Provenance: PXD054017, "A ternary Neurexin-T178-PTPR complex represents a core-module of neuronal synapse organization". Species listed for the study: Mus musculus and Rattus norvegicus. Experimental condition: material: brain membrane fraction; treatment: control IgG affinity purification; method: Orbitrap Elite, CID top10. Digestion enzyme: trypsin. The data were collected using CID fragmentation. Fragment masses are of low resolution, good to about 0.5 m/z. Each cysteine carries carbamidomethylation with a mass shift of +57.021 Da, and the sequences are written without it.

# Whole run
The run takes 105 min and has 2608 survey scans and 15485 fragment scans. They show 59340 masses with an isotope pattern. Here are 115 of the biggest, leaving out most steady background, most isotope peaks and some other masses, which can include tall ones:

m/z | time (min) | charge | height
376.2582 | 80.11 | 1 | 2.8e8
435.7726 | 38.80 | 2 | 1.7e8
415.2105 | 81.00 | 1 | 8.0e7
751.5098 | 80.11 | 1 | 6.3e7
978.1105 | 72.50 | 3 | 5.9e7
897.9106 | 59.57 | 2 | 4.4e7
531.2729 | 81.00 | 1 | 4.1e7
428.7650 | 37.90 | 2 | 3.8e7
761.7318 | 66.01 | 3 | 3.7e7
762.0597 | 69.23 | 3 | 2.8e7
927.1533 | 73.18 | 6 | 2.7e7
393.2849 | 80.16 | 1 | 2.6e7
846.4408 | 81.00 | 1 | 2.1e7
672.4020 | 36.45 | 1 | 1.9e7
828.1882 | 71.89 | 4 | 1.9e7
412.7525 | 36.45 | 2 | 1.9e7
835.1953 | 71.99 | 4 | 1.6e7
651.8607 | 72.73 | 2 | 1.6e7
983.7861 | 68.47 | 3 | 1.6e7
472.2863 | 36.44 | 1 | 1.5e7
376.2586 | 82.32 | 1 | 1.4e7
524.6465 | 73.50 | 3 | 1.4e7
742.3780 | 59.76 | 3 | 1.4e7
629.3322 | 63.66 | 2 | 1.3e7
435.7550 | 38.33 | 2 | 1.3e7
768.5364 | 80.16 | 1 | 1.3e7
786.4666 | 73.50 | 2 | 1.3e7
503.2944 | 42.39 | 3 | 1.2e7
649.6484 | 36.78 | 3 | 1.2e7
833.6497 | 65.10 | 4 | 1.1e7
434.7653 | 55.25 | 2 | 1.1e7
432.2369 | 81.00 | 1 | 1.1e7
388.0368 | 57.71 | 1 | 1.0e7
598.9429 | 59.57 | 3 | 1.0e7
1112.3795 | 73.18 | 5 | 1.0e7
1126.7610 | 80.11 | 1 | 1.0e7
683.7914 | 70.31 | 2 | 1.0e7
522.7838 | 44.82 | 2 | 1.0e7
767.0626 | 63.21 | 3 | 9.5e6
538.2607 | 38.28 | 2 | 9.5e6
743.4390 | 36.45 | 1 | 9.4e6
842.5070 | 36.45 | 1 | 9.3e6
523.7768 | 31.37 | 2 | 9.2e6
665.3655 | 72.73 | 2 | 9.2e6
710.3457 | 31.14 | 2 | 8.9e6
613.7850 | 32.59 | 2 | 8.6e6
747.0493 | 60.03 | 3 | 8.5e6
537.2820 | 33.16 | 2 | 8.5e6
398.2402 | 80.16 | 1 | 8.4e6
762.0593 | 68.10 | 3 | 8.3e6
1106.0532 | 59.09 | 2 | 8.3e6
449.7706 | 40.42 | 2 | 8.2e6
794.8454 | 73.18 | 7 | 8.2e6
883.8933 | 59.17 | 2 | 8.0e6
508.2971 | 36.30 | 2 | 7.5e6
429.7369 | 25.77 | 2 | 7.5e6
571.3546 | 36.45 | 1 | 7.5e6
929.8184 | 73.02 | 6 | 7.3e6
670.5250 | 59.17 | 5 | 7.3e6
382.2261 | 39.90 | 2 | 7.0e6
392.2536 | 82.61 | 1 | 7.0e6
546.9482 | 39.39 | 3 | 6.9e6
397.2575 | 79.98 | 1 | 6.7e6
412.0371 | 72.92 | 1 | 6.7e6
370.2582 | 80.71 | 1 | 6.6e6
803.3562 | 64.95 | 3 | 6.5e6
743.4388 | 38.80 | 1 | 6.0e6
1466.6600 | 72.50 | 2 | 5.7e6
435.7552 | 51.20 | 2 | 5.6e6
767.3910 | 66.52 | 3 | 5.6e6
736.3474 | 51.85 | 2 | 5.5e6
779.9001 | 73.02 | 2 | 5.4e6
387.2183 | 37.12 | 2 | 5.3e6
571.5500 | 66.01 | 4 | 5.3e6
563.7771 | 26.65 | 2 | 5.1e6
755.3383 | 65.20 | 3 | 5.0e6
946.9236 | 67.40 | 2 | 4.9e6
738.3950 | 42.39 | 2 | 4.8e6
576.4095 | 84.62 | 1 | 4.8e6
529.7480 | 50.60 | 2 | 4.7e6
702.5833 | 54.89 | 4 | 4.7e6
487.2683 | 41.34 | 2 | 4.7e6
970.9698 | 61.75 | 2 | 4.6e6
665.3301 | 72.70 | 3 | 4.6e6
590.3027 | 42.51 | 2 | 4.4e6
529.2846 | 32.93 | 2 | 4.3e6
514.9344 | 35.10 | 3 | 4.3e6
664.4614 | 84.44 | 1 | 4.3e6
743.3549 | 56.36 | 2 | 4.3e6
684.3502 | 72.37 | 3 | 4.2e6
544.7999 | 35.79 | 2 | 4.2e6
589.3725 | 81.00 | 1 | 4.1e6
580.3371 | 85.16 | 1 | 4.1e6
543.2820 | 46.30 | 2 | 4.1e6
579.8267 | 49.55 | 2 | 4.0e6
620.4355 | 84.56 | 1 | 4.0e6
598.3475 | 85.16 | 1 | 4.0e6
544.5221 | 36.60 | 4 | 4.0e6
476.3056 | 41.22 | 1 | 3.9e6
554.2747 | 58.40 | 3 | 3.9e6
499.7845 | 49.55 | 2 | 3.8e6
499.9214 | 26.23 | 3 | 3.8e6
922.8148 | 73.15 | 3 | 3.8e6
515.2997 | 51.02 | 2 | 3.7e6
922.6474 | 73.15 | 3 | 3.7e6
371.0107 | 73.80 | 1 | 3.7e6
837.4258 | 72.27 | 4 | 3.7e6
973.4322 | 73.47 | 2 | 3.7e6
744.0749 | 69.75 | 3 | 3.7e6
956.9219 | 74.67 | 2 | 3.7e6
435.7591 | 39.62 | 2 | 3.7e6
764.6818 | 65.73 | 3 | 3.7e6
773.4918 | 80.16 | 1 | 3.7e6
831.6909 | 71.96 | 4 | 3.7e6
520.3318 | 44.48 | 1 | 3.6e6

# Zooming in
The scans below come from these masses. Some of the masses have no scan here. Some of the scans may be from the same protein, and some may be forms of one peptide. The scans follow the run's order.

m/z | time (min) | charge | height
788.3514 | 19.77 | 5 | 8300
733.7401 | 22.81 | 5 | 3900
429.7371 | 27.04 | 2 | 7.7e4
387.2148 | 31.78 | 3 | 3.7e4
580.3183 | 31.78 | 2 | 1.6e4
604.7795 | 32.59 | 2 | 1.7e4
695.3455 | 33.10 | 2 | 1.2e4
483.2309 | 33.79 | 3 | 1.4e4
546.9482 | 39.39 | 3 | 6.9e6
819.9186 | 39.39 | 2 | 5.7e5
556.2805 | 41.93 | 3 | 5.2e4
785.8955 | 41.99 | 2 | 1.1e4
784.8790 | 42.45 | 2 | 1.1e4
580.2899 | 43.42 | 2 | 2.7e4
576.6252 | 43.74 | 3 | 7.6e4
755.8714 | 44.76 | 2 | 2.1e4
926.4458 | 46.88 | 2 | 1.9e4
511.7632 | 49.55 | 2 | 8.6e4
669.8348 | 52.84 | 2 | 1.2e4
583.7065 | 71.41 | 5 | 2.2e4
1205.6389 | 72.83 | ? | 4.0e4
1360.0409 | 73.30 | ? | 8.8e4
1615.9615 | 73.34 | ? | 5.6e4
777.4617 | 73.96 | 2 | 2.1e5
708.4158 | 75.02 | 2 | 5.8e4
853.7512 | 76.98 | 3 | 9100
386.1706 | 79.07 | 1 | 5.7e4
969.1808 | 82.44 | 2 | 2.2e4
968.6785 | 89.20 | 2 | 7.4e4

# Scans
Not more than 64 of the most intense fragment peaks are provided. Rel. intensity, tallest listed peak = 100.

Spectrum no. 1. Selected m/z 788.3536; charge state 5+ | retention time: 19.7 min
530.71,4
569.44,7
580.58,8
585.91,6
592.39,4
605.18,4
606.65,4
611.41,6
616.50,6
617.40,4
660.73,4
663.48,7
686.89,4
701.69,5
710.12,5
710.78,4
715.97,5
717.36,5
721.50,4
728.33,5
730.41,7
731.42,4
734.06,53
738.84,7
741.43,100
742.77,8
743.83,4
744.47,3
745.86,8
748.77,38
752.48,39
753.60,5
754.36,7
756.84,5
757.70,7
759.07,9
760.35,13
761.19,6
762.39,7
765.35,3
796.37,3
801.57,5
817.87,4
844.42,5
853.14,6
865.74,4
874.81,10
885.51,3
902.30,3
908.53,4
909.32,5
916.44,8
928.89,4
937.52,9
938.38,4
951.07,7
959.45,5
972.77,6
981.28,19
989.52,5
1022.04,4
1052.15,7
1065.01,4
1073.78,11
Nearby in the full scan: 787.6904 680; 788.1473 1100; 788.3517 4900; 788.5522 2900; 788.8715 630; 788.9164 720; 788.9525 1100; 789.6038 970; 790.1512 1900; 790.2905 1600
Best candidate: no confident match

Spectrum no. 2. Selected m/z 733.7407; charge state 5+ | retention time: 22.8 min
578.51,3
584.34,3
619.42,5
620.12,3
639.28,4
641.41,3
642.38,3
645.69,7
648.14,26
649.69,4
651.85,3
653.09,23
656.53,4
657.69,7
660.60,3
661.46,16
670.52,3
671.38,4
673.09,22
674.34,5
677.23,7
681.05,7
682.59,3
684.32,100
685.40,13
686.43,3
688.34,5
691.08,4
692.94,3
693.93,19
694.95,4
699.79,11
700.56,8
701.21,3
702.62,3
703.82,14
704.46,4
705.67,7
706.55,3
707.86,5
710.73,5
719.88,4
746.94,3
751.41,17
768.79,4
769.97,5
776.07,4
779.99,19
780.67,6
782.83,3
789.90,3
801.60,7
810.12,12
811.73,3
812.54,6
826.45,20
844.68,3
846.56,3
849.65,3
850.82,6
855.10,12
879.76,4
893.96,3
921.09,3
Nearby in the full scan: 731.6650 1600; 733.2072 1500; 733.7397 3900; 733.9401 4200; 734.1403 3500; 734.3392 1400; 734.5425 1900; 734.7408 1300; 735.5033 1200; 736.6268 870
Best candidate: unidentified

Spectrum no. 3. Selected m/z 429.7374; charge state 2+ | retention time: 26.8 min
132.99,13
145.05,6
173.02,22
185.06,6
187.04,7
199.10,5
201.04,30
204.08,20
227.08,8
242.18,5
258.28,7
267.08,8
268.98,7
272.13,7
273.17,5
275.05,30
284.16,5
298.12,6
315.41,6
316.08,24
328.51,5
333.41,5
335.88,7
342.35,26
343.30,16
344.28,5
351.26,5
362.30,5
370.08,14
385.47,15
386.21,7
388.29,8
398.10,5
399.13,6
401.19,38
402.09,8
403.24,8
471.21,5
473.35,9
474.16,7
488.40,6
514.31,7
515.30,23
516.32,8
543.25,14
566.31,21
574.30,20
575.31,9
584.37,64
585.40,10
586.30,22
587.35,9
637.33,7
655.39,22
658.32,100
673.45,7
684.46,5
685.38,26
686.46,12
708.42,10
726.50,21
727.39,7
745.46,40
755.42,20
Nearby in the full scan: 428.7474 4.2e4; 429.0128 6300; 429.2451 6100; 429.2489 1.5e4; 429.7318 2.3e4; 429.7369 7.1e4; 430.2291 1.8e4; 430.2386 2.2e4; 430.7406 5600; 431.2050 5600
Best candidate: [Formyl]-GVSAQQKL
Conf.: 20%
Other contenders: GVS[Formyl]AQQKL [15%]; AEAAVELR [5%]; something else [60%]
Labelled peaks, assuming the first: 388.29: y3 | 185.06: b2 | 272.13: b3 | 471.21: b5 | 242.18: y2-18 | 755.42: y7-18

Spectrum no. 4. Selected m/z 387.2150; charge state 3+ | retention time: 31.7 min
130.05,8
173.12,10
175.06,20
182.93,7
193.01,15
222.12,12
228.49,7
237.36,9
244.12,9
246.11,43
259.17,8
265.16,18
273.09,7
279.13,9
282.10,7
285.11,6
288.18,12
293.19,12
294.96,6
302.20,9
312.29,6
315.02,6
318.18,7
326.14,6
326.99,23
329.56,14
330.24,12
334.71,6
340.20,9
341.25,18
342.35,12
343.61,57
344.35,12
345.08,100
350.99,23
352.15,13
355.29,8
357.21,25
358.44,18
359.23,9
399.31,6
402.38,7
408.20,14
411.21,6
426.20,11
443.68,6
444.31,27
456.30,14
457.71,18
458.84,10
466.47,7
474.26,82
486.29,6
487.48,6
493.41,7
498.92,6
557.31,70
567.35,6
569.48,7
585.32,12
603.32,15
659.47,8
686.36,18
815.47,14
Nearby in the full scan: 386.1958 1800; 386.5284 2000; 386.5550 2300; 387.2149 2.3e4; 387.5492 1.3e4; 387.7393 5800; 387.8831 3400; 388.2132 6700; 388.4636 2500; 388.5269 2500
Best candidate: KVESLEEVAR
Conf.: 99%
Labelled peaks: 175.06: y1 | 246.11: y2 | 345.08: y3 | 173.12: y3(2+) | 474.26: y4 | 603.32: y5 | 302.20: y5(2+) | 402.38: y7(2+) | 357.21: b3 | 444.31: b4 | 557.31: b5 | 279.13: b5(2+) | 686.36: b6 | 343.61: b6(2+) | 815.47: b7 | 408.20: b7(2+) | 493.41: b9(2+) | 456.30: y4-18 | 585.32: y5-18 | 340.20: b3-17 | 426.20: b4-18 | 334.71: b6-18(2+) | 399.31: b7-18(2+) | 457.71: b8(2+) or y8-18(2+)

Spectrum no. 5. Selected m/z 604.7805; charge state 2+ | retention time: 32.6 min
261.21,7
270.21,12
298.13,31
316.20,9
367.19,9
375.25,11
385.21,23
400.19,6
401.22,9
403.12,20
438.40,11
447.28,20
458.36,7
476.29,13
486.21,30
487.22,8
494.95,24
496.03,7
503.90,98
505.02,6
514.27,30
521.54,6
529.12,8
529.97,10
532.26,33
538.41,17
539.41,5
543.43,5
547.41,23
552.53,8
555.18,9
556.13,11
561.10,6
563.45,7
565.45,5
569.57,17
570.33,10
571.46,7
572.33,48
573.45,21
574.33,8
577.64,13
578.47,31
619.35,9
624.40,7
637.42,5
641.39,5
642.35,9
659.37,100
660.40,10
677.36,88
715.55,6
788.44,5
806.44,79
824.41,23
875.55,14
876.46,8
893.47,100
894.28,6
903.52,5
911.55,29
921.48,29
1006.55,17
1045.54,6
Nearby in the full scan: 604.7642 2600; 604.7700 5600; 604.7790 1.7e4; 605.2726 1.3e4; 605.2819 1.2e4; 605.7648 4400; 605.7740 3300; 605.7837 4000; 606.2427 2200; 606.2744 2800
Best candidate: DSLSFSNT[Dehydrated]NNK
Conf.: 70%
Other contenders: DSLSFS[Dehydrated]NTNNK [10%]; something else [20%]
The peaks do not settle the modification site.
Labelled peaks, assuming the first: 261.21: y2 | 375.25: y3 | 458.36: y4 | 572.33: y5 | 659.37: y6 | 806.44: y7 | 893.47: y8 | 447.28: y8(2+) | 1006.55: y9 | 503.90: y9(2+) | 547.41: y10(2+) | 316.20: b3 | 403.12: b4 | 637.42: b6 | 641.39: y6-18 | 642.35: y6-17 | 788.44: y7-18 | 494.95: y9-18(2+) | 298.13: b3-18 | 385.21: b4-18 | 532.26: b5-18 | 619.35: b6-18 | 1045.54: b10-17 | 573.45: y5 M+1 | 660.40: y6 M+1 | 894.28: y8 M+1

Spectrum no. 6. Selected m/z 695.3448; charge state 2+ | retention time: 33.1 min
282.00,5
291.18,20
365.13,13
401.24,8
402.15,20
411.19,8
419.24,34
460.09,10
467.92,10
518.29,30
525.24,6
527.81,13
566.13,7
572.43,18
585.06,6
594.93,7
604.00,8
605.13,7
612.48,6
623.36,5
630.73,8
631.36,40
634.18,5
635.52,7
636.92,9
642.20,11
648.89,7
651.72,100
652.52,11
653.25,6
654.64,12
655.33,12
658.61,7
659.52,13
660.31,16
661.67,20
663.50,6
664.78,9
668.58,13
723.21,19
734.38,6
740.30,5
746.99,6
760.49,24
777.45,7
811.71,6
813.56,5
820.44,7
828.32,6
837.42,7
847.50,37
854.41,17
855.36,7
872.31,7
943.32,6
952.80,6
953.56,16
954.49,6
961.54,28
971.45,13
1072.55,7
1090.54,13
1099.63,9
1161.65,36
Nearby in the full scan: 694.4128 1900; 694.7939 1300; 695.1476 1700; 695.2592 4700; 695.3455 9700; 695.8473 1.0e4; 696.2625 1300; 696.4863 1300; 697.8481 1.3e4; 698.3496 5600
Best candidate: EVAT[Formyl]NSELVQSGK
Conf.: 90%
Labelled peaks: 291.18: y3 | 419.24: y4 | 518.29: y5 | 631.36: y6 | 760.49: y7 | 847.50: y8 | 961.54: y9 | 1090.54: y10 | 1161.65: y11 | 872.31: b8 | 971.45: b9 | 1099.63: b10 | 402.15: y4-17 | 1072.55: y10-18 | 572.43: y11-18(2+) | 411.19: b4-18 | 525.24: b5-18 | 854.41: b8-18 | 953.56: b9-18 | 401.24: a4 or y4-18

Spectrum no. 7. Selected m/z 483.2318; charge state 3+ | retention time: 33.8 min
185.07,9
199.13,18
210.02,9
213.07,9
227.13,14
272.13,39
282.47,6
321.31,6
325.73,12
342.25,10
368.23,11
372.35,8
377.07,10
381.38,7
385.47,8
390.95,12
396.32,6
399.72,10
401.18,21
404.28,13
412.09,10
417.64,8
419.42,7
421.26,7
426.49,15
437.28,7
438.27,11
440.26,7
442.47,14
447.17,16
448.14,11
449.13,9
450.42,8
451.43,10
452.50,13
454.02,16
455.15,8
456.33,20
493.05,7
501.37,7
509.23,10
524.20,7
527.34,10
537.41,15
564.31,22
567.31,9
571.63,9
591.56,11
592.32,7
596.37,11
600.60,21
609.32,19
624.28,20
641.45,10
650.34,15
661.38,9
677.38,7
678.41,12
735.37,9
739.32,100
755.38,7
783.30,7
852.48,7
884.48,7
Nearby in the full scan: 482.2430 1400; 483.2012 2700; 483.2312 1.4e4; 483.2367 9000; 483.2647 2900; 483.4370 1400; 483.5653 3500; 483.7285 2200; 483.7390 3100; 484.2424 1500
Best candidate: [Formyl]-VITNANENYEPR
Conf.: 75%
Other contenders: VIT[Formyl]NANENYEPR [15%]
The peaks do not settle the modification site.
Labelled peaks, assuming the first: 272.13: y2 | 401.18: y3 | 564.31: y4 | 678.41: y5 | 404.28: y6(2+) | 342.25: b3 | 456.33: b4 | 527.34: b5 | 641.45: b6 | 321.31: b6(2+) | 884.48: b8 | 524.20: b9(2+) | 438.27: b4-18 | 509.23: b5-18

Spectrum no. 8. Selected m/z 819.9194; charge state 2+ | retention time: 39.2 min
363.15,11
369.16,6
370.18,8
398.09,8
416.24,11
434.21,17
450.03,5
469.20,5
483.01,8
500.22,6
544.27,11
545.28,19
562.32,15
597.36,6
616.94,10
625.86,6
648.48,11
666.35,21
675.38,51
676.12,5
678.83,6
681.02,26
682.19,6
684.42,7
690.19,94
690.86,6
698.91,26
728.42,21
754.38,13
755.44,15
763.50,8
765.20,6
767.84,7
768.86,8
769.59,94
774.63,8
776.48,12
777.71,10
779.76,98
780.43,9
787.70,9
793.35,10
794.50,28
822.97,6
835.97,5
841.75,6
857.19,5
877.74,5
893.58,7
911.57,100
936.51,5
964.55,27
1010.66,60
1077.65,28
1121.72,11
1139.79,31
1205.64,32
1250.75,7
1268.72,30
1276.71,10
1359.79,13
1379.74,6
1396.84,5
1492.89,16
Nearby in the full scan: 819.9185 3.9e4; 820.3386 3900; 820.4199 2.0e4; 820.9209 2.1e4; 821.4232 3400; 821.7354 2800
Best candidate: LEQEEVVHLQATDK
Conf.: 99%
Labelled peaks: 363.15: y3 | 434.21: y4 | 562.32: y5 | 675.38: y6 | 911.57: y8 | 1010.66: y9 | 1139.79: y10 | 1268.72: y11 | 1396.84: y12 | 698.91: y12(2+) | 763.50: y13(2+) | 500.22: b4 | 728.42: b6 | 964.55: b8 | 483.01: b8(2+) | 1077.65: b9 | 1205.64: b10 | 1276.71: b11 | 1492.89: b13 | 416.24: y4-18 | 544.27: y5-18 | 545.28: y5-17 | 794.50: y7-18 | 893.58: y8-18 | 1121.72: y10-18 | 1250.75: y11-18 | 625.86: y11-18(2+) | 1379.74: y12-17 | 1359.79: b12-18 | 936.51: a8

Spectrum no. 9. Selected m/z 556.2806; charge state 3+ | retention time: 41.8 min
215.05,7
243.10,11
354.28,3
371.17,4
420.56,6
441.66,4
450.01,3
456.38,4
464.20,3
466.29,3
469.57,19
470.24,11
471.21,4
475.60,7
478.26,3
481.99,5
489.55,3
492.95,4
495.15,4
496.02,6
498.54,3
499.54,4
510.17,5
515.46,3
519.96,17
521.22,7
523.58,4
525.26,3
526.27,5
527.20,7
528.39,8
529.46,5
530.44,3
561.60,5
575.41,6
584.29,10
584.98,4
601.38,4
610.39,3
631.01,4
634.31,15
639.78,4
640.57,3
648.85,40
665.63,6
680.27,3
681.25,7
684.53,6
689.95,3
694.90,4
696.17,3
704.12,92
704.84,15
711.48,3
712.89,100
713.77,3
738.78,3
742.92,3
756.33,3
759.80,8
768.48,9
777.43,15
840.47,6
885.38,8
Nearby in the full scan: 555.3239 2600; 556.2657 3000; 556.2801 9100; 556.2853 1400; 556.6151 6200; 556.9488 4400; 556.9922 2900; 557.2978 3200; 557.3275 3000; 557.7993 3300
Best candidate: LEQEEVVHLQAT[Formyl]DK
Conf.: 75%
Other contenders: LEQEEVVHLQATDK[Formyl] [5%]; something else [20%]
The peaks do not settle the modification site.
Labelled peaks, assuming the first: 840.47: y7 | 470.24: y8(2+) | 519.96: y9(2+) | 584.29: y10(2+) | 648.85: y11(2+) | 712.89: y12(2+) | 777.43: y13(2+) | 243.10: b2 | 371.17: b3 | 768.48: y13-18(2+)

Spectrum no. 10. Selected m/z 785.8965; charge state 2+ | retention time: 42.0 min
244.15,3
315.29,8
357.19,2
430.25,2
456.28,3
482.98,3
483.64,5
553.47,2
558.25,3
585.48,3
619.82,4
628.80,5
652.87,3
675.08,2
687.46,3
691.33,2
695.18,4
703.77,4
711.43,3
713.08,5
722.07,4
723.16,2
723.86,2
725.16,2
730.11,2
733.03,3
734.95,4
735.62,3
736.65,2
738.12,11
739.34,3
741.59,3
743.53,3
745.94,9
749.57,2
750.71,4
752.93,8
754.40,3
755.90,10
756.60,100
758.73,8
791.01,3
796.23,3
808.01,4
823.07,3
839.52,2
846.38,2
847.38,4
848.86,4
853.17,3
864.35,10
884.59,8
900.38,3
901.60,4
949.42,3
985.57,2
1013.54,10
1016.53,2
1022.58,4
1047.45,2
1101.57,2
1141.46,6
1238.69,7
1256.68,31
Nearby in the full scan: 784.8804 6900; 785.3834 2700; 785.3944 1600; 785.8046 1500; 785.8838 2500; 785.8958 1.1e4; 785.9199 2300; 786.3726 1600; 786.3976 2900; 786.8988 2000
Best candidate: [Formyl]-RGDEVWIEKDPAK
Conf.: 75%
Other contenders: something else [25%]
Labelled peaks: 315.29: y3 | 430.25: y4 | 558.25: y5 | 687.46: y6 | 357.19: b3 | 585.48: b5 | 884.59: b7 | 1013.54: b8 | 1256.68: b10 | 754.40: b6-17 | 1238.69: b10-18 | 985.57: a8

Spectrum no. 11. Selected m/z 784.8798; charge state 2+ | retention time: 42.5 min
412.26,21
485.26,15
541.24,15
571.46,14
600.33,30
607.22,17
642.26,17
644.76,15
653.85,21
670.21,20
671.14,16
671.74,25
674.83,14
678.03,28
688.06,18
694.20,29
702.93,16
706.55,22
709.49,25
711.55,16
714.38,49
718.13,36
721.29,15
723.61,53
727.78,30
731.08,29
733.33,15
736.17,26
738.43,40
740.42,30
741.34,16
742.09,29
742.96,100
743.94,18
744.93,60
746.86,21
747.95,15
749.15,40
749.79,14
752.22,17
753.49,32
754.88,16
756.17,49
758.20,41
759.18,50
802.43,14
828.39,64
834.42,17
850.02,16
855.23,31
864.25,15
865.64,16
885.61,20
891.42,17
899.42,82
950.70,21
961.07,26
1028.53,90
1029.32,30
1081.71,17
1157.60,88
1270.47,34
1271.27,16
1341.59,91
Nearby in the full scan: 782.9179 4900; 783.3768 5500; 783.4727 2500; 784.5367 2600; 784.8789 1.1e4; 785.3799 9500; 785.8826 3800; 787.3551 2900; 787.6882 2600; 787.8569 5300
Best candidate: VQALEEANNDLE[Dehydrated]NK
Conf.: 70%
Other contenders: VQALEEANND[Dehydrated]LENK [15%]; something else [15%]
The peaks do not settle the modification site.
Labelled peaks, assuming the first: 485.26: y4 | 600.33: y5 | 714.38: y6 | 828.39: y7 | 899.42: y8 | 1028.53: y9 | 1157.60: y10 | 1270.47: y11 | 1341.59: y12 | 412.26: b4 | 541.24: b5 | 670.21: b6 | 642.26: a6 | 1271.27: y11 M+1

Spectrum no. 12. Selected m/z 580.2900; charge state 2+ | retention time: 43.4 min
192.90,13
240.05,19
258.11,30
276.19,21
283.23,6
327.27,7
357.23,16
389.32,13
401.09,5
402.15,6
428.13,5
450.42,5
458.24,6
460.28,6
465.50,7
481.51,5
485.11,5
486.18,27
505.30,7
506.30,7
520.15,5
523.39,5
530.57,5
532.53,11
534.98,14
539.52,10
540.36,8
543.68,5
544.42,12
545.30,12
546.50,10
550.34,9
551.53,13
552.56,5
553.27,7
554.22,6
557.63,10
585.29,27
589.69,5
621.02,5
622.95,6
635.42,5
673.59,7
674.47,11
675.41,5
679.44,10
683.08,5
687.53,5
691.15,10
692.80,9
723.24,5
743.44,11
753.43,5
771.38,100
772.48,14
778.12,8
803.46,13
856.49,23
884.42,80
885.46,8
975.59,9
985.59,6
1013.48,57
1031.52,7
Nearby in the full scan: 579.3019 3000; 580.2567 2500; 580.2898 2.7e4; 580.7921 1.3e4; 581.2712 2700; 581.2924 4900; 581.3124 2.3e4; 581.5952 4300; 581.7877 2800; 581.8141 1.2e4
Best candidate: [Formyl]-RGDEVWIEK
Conf.: 80%
Other contenders: something else [20%]
Labelled peaks: 276.19: y2 | 389.32: y3 | 674.47: y5 | 803.46: y6 | 975.59: y8 | 357.23: b3 | 486.18: b4 | 585.29: b5 | 771.38: b6 | 884.42: b7 | 1013.48: b8 | 258.11: y2-18 | 753.43: b6-18 | 458.24: a4 | 856.49: a7 | 985.59: a8 | 675.41: y5 M+1 | 772.48: b6 M+1 | 885.46: b7 M+1

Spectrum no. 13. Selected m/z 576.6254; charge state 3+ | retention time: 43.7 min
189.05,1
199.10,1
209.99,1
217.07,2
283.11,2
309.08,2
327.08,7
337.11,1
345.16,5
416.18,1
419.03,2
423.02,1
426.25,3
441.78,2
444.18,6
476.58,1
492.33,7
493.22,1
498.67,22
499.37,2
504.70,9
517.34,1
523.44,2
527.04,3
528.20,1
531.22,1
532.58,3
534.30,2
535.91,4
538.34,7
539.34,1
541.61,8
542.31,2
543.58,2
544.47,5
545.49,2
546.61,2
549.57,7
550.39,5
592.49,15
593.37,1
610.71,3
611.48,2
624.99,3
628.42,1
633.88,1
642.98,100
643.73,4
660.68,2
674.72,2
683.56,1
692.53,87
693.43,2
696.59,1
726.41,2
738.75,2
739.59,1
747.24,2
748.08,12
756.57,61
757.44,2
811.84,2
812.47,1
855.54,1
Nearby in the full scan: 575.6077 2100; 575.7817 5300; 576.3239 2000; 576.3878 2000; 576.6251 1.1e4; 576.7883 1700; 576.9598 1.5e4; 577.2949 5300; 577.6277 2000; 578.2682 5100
Best candidate: unidentified

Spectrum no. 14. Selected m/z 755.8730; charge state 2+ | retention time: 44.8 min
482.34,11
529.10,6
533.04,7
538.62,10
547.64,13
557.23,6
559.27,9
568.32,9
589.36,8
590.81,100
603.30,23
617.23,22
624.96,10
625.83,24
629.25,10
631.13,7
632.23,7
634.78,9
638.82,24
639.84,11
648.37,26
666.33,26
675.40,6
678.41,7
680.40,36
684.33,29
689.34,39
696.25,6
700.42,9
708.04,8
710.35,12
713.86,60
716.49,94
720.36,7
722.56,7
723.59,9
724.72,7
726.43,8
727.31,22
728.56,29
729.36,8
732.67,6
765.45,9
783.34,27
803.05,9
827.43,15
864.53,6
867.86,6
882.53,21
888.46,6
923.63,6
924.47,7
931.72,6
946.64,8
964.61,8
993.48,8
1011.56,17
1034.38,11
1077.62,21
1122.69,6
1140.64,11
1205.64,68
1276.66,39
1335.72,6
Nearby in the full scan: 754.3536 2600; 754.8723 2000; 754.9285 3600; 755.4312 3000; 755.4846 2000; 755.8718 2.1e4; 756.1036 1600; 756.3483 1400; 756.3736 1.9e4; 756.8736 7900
Against scan 8, the neutral mass is about 128.09 Da lighter. The peaks in common include scan 8's b8, b9, b10 and b11. Moved by the same mass, divided by the ion's charge: scan 8's y8 to 783.34 (y7 here), y9 to 882.53 (y8 here), y10 to 1011.56 (y9 here), y11 to 1140.64 (y10 here), y12(2+) to 634.78 (y11(2+) here).
Best candidate: LEQEEVVHLQATD
Conf.: 99%
Labelled peaks: 684.33: y6 | 783.34: y7 | 882.53: y8 | 1011.56: y9 | 1140.64: y10 | 634.78: y11(2+) | 629.25: b5 | 827.43: b7 | 964.61: b8 | 1077.62: b9 | 1205.64: b10 | 603.30: b10(2+) | 1276.66: b11 | 638.82: b11(2+) | 689.34: b12(2+) | 666.33: y6-18 | 765.45: y7-18 | 864.53: y8-18 | 993.48: y9-18 | 1122.69: y10-18 | 482.34: b4-18 | 710.35: b6-18 | 700.42: a6

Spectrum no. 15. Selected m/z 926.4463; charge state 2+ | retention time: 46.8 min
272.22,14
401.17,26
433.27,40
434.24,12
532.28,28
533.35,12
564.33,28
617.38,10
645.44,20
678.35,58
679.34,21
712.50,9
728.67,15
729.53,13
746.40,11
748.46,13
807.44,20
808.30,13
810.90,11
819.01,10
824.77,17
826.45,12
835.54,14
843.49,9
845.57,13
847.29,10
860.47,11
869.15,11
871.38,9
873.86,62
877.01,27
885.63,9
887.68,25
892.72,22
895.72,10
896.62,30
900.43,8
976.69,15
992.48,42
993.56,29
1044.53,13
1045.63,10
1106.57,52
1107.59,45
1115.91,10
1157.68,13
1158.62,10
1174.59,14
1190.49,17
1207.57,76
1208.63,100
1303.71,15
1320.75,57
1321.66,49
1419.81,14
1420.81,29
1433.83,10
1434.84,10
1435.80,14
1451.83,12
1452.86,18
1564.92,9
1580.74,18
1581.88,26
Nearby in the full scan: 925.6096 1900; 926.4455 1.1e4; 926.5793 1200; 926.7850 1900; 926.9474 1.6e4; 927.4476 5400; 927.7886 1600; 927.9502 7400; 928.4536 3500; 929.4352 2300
Best candidate: FEK[Formyl]VITNANENYEPR
Conf.: 50%
Other contenders: [Formyl]-FEKVITNANENYEPR [40%]
The peaks do not settle the modification site.
Labelled peaks, assuming the first: 272.22: y2 | 401.17: y3 | 564.33: y4 | 678.35: y5 | 807.44: y6 | 992.48: y8 | 1106.57: y9 | 1207.57: y10 | 1320.75: y11 | 1419.81: y12 | 433.27: b3 | 532.28: b4 | 645.44: b5 | 746.40: b6 | 860.47: b7 | 1174.59: b10 | 1451.83: b12 | 1580.74: b13 | 843.49: b7-17 | 1157.68: b10-17 | 617.38: a5 | 434.24: b3 M+1 | 533.35: b4 M+1 | 679.34: y5 M+1 | 808.30: y6 M+1 | 993.56: y8 M+1 | 1107.59: y9 M+1 | 1158.62: b10-17 M+1 | 1321.66: y11 M+1

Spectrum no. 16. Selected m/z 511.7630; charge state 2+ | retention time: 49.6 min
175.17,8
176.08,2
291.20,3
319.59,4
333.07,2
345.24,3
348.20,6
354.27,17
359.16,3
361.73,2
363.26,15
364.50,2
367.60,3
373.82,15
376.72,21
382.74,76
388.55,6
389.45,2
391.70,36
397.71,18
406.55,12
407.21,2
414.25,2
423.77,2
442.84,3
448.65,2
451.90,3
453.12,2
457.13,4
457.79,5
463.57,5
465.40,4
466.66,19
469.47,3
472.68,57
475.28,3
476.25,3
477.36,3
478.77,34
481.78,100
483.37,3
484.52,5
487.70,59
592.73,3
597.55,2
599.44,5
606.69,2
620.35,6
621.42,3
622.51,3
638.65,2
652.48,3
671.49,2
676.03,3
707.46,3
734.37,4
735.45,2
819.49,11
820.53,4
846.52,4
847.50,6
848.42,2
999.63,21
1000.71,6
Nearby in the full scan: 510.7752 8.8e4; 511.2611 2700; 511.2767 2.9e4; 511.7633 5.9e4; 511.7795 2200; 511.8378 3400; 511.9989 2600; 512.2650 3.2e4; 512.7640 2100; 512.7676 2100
Best candidate: [Formyl]-FDRKAAMR
Conf.: 35%
Other contenders: something else [65%]
Labelled peaks: 175.17: y1 | 847.50: y7 | 291.20: b2

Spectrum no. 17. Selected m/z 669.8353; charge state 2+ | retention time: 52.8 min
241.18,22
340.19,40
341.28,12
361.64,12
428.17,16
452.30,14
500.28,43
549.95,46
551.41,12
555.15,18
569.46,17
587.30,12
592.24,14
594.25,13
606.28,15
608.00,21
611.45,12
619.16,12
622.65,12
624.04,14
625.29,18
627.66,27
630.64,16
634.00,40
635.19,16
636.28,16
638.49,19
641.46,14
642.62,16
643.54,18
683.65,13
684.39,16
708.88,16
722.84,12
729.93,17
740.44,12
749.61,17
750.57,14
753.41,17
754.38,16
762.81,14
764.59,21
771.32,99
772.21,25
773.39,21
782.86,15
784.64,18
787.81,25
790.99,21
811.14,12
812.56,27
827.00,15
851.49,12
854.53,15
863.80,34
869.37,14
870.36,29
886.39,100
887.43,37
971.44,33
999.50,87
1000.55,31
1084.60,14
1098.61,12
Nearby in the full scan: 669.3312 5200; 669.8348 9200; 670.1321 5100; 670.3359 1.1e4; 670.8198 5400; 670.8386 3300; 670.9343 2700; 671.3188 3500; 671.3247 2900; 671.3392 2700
Best candidate: [Formyl]-VLVLDDTNHER
Conf.: 85%
Other contenders: something else [15%]
Labelled peaks: 555.15: y4 | 771.32: y6 | 886.39: y7 | 999.50: y8 | 500.28: y8(2+) | 1098.61: y9 | 549.95: y9(2+) | 606.28: y10(2+) | 241.18: b2 | 340.19: b3 | 869.37: y7-17 | 772.21: y6 M+1 | 887.43: y7 M+1 | 1000.55: y8 M+1

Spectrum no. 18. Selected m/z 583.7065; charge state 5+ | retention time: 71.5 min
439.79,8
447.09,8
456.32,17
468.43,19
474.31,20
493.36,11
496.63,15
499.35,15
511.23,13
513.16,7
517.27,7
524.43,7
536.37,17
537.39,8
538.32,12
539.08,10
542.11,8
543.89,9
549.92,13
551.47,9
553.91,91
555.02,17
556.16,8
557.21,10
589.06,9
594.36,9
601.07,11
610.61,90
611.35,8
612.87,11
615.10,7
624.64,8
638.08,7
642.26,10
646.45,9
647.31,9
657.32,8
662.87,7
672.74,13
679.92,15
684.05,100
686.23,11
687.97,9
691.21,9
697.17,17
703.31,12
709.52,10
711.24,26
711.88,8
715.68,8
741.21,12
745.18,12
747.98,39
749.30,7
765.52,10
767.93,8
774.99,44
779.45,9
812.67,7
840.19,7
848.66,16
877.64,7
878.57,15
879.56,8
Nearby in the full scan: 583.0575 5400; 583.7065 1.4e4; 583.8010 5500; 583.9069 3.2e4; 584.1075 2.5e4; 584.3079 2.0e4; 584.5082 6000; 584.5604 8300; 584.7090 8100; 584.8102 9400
Best candidate: LGEHNIN[Deamidated]VLEGNEQFIDAANIIKHPK
Conf.: 50%
Other contenders: LGEHN[Deamidated]INVLEGNEQFIDAANIIKHPK [25%]; something else [25%]
The peaks do not settle the modification site.
Labelled peaks, assuming the first: 553.91: y10(2+) | 610.61: y11(2+) | 684.05: y12(2+) | 747.98: y13(2+) | 812.67: y14(2+) | 779.45: b7 | 878.57: b8 | 439.79: b8(2+) | 774.99: b14(2+) | 848.66: b15(2+) | 646.45: b12(2+) or b6-18 | 879.56: b8 M+1

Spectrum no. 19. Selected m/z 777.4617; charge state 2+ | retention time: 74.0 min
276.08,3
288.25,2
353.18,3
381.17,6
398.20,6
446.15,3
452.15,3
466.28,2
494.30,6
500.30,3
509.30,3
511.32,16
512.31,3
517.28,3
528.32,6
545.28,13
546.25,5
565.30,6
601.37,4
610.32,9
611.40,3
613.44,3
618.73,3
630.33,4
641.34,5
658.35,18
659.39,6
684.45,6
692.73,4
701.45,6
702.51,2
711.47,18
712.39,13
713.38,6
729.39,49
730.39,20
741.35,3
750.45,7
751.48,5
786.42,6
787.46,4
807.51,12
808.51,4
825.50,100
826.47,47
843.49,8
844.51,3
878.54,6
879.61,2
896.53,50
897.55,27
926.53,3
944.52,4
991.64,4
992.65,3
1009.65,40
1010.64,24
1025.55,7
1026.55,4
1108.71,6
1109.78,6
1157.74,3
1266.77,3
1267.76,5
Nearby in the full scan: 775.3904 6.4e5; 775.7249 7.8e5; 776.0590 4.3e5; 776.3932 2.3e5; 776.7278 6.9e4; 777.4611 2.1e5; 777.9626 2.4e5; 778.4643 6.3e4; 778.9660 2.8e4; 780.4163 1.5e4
Best candidate: no confident match

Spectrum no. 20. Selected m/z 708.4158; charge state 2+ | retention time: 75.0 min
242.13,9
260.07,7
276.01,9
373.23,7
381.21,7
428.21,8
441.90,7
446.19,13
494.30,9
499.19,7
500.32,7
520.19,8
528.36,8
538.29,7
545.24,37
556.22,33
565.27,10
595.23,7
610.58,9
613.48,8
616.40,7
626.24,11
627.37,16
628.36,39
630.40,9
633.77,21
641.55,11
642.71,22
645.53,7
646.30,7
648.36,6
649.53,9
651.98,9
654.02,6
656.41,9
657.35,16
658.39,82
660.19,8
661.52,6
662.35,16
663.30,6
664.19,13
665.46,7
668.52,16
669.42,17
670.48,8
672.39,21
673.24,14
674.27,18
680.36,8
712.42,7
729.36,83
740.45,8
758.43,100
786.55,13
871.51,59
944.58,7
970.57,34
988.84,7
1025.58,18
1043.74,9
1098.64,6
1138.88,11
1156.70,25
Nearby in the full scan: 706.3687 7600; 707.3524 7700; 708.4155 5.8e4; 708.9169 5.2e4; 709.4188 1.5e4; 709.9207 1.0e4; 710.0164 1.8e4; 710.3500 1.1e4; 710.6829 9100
Best candidate: GLFQVLAGGTVLQL
Conf.: 99%
Labelled peaks: 260.07: y2 | 373.23: y3 | 630.40: y6 | 758.43: y8 | 871.51: y9 | 970.57: y10 | 1098.64: y11 | 446.19: b4 | 545.24: b5 | 658.39: b6 | 729.36: b7 | 786.55: b8 | 944.58: b10 | 1156.70: b12 | 242.13: y2-18 | 669.42: y7-18 | 740.45: y8-18 | 428.21: b4-18 | 528.36: b5-17 | 712.42: b7-17 | 1025.58: b11-18 | 670.48: y7-18 M+1

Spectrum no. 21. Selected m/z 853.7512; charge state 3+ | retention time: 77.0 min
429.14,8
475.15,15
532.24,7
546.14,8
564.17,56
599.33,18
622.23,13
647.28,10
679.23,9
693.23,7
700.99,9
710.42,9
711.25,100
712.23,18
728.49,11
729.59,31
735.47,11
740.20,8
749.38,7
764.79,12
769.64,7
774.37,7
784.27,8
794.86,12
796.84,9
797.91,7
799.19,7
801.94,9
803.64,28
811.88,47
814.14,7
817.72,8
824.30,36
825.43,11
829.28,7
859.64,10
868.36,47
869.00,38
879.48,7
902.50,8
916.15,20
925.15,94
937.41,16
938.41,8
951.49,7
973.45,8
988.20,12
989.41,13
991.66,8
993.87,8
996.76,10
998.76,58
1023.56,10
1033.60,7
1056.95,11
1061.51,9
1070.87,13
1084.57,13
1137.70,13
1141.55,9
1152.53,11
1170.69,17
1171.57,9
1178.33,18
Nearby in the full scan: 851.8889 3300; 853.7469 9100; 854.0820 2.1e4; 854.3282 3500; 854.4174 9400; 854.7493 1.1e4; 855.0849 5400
Best candidate: N[Deamidated]SLLGIEGANSIFTGFLLFPDM[Oxidation]DA
Conf.: 80%
Other contenders: something else [20%]
Labelled peaks: 564.17: y5 | 711.25: y6 | 824.30: y7 | 937.41: y8 | 1084.57: y9 | 1141.55: y10 | 429.14: b4 | 599.33: b6 | 728.49: b7 | 811.88: b16(2+) | 868.36: b17(2+) | 925.15: b18(2+) | 998.76: b19(2+) | 1178.33: b22(2+) | 546.14: y5-18 | 693.23: y6-18 | 1152.53: b12-18 | 700.99: b14-18(2+) | 729.59: b15-18(2+) | 859.64: b17-18(2+) | 916.15: b18-18(2+) | 712.23: y6 M+1 | 825.43: y7 M+1 | 938.41: y8 M+1

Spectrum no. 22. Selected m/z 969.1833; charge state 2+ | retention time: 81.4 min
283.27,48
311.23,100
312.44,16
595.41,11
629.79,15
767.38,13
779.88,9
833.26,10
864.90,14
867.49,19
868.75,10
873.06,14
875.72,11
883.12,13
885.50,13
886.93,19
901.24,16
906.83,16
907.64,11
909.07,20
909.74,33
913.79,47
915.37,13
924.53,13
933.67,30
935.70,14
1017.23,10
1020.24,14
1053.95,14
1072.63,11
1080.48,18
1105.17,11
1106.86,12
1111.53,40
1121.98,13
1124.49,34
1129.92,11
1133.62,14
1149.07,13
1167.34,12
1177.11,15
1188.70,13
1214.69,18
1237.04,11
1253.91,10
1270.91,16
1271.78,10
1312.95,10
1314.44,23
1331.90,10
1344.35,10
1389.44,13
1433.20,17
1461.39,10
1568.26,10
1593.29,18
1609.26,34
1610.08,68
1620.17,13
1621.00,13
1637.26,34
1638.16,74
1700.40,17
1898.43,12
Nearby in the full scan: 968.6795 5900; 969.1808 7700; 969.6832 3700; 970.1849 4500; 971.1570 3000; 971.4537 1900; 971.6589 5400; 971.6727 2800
Best candidate: unassigned

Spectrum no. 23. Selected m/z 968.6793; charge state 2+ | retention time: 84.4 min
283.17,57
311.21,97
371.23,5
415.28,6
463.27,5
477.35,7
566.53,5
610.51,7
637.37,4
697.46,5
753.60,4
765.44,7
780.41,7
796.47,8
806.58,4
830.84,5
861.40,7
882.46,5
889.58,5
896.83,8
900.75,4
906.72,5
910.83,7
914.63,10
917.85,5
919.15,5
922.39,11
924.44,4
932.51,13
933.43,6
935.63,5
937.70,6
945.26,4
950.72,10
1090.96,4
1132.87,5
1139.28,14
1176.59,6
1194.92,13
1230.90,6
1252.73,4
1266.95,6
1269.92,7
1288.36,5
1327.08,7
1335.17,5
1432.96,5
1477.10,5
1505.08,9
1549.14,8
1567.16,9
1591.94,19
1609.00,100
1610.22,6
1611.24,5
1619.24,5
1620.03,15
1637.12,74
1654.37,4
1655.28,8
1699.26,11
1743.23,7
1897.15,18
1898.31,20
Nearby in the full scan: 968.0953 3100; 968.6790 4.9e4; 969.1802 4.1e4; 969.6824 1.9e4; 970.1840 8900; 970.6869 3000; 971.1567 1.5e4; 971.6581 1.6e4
Best candidate: unknown

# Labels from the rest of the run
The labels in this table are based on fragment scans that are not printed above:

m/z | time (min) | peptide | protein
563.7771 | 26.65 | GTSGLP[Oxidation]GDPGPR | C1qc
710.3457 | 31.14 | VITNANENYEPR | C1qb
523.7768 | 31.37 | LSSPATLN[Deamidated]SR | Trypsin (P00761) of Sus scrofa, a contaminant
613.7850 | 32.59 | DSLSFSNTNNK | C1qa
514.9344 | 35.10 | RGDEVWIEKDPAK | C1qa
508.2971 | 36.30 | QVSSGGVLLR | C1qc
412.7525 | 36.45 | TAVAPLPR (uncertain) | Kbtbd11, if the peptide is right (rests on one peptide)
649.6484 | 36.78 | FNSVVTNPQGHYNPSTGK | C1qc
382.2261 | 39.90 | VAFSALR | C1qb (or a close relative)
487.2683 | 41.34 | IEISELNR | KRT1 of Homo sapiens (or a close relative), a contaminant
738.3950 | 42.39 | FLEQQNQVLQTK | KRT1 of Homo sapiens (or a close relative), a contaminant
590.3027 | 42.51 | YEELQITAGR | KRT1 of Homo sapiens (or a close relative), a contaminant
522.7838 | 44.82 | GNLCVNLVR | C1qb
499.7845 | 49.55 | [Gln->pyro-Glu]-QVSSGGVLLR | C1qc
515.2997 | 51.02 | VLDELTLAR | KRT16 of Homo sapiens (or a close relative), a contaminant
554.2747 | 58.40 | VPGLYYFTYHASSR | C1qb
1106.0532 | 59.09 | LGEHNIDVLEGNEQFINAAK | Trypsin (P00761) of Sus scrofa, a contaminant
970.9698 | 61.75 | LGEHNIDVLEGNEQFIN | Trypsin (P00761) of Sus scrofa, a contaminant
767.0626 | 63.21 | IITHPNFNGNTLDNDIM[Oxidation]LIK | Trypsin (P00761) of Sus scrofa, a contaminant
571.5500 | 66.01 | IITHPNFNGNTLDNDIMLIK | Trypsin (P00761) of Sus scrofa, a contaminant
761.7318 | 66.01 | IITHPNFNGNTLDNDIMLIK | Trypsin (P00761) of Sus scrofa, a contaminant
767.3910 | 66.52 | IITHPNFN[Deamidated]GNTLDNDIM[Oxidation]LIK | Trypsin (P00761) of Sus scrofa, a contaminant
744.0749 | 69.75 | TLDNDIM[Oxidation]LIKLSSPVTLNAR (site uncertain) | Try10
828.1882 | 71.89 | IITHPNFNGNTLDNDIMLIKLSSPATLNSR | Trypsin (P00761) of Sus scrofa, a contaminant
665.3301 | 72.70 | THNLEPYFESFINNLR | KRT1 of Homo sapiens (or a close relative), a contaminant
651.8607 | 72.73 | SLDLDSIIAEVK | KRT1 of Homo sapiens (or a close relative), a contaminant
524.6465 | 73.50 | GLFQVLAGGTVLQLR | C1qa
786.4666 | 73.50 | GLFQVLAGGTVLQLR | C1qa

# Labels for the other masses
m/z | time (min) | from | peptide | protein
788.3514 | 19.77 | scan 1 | unlabelled | -
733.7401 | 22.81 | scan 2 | unlabelled | -
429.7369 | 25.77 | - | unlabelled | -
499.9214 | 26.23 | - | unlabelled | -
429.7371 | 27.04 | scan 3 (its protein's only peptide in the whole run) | [Formyl]-GVSAQQKL (only a guess) | Elfn2, if the peptide is right (rests on one peptide)
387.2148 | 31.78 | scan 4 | KVESLEEVAR | Dao
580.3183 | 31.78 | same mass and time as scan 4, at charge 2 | KVESLEEVAR | Dao
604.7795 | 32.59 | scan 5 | DSLSFSNT[Dehydrated]NNK (uncertain) | C1qa, if the peptide is right
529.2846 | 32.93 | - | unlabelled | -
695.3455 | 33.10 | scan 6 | EVAT[Formyl]NSELVQSGK | KRT14 of Homo sapiens (or a close relative), a contaminant
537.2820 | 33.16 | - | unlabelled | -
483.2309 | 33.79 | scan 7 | [Formyl]-VITNANENYEPR (site uncertain) | C1qb
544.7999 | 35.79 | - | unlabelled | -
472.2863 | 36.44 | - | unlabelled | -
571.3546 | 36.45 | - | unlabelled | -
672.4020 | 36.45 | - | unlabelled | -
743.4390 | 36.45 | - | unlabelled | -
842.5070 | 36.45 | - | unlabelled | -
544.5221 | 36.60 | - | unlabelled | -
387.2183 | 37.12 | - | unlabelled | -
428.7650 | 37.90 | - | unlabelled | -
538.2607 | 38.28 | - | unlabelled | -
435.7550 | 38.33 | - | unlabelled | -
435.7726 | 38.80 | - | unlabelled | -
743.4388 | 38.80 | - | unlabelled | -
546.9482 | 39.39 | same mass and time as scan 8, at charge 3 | LEQEEVVHLQATDK | C1qb
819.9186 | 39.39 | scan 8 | LEQEEVVHLQATDK | C1qb
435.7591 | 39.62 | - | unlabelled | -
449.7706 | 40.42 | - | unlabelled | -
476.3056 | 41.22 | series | probably a PEG-type polymer or detergent, one of a series 44.026 Da apart in neutral mass | -
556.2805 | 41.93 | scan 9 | LEQEEVVHLQAT[Formyl]DK (uncertain) | C1qb, if the peptide is right
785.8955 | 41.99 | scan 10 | [Formyl]-RGDEVWIEKDPAK (uncertain) | C1qa, if the peptide is right
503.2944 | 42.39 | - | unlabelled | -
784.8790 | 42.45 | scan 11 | VQALEEANNDLE[Dehydrated]NK (site uncertain) | KRT9 of Homo sapiens (or a close relative), a contaminant
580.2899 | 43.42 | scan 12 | [Formyl]-RGDEVWIEK (uncertain) | C1qa, if the peptide is right
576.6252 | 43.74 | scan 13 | unlabelled | -
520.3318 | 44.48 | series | probably a PEG-type polymer or detergent, one of a series 44.026 Da apart in neutral mass | -
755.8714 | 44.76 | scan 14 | LEQEEVVHLQATD | C1qb
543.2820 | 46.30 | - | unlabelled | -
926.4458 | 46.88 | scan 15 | FEK[Formyl]VITNANENYEPR (site uncertain) | C1qb
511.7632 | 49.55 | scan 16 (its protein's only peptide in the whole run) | [Formyl]-FDRKAAMR (only a guess) | Sptbn1 (or a close relative), if the peptide is right (rests on one peptide)
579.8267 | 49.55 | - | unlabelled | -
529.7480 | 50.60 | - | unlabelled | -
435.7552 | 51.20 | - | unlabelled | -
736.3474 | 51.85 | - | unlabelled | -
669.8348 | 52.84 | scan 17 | [Formyl]-VLVLDDTNHER | Cnp
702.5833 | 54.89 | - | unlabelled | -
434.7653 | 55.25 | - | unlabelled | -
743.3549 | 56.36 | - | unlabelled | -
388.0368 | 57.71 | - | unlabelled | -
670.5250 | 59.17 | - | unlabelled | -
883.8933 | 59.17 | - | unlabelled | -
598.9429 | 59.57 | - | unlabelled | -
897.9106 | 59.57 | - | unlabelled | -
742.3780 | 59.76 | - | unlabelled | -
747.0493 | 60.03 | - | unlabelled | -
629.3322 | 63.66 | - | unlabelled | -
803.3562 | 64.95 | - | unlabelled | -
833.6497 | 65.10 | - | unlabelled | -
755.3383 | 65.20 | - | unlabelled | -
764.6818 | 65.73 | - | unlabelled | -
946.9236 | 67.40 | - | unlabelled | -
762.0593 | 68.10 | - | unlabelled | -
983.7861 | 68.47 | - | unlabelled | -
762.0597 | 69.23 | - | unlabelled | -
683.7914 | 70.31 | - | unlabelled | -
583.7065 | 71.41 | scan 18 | LGEHNIN[Deamidated]VLEGNEQFIDAANIIKHPK (only a guess) | Try10, if the peptide is right
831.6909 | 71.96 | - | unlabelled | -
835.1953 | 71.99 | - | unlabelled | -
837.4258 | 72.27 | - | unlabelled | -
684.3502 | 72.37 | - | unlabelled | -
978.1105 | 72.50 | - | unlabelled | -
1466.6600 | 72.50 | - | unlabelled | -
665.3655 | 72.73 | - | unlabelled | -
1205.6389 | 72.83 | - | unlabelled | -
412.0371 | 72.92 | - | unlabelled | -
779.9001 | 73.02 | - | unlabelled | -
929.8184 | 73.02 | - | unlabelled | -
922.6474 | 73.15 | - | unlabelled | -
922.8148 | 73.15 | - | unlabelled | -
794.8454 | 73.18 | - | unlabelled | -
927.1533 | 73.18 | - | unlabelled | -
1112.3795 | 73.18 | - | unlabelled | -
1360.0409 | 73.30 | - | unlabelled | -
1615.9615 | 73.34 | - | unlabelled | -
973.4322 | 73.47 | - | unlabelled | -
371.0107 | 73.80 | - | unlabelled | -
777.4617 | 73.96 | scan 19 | unlabelled | -
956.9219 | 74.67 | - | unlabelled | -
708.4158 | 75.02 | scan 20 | GLFQVLAGGTVLQL | C1qa
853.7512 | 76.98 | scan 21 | N[Deamidated]SLLGIEGANSIFTGFLLFPDM[Oxidation]DA (uncertain) | C1qb, if the peptide is right
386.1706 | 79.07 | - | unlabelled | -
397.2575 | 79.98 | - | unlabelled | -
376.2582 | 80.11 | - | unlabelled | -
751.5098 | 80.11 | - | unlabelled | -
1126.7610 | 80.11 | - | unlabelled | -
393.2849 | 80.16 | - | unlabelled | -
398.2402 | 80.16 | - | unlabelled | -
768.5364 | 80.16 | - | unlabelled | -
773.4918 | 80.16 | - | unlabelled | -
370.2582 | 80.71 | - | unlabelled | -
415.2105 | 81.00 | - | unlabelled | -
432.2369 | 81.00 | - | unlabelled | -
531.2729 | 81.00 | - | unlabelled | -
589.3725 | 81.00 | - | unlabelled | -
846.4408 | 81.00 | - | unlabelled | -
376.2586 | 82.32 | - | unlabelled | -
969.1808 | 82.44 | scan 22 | unlabelled | -
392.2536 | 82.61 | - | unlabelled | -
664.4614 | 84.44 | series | probably a PEG-type polymer or detergent, one of a series 44.026 Da apart in neutral mass | -
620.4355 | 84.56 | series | probably a PEG-type polymer or detergent, one of a series 44.026 Da apart in neutral mass | -
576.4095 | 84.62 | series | probably a PEG-type polymer or detergent, one of a series 44.026 Da apart in neutral mass | -
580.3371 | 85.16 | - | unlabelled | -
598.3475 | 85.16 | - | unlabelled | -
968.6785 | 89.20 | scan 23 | unlabelled | -

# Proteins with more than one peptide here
- Scans 7, 8, 14 and 15: 4 peptides of Complement C1q subcomponent subunit B (C1qb, P14106). These scans cover residues 140-154 and 216-229 of its 253 residues. Scans 9 and 21 may belong here too.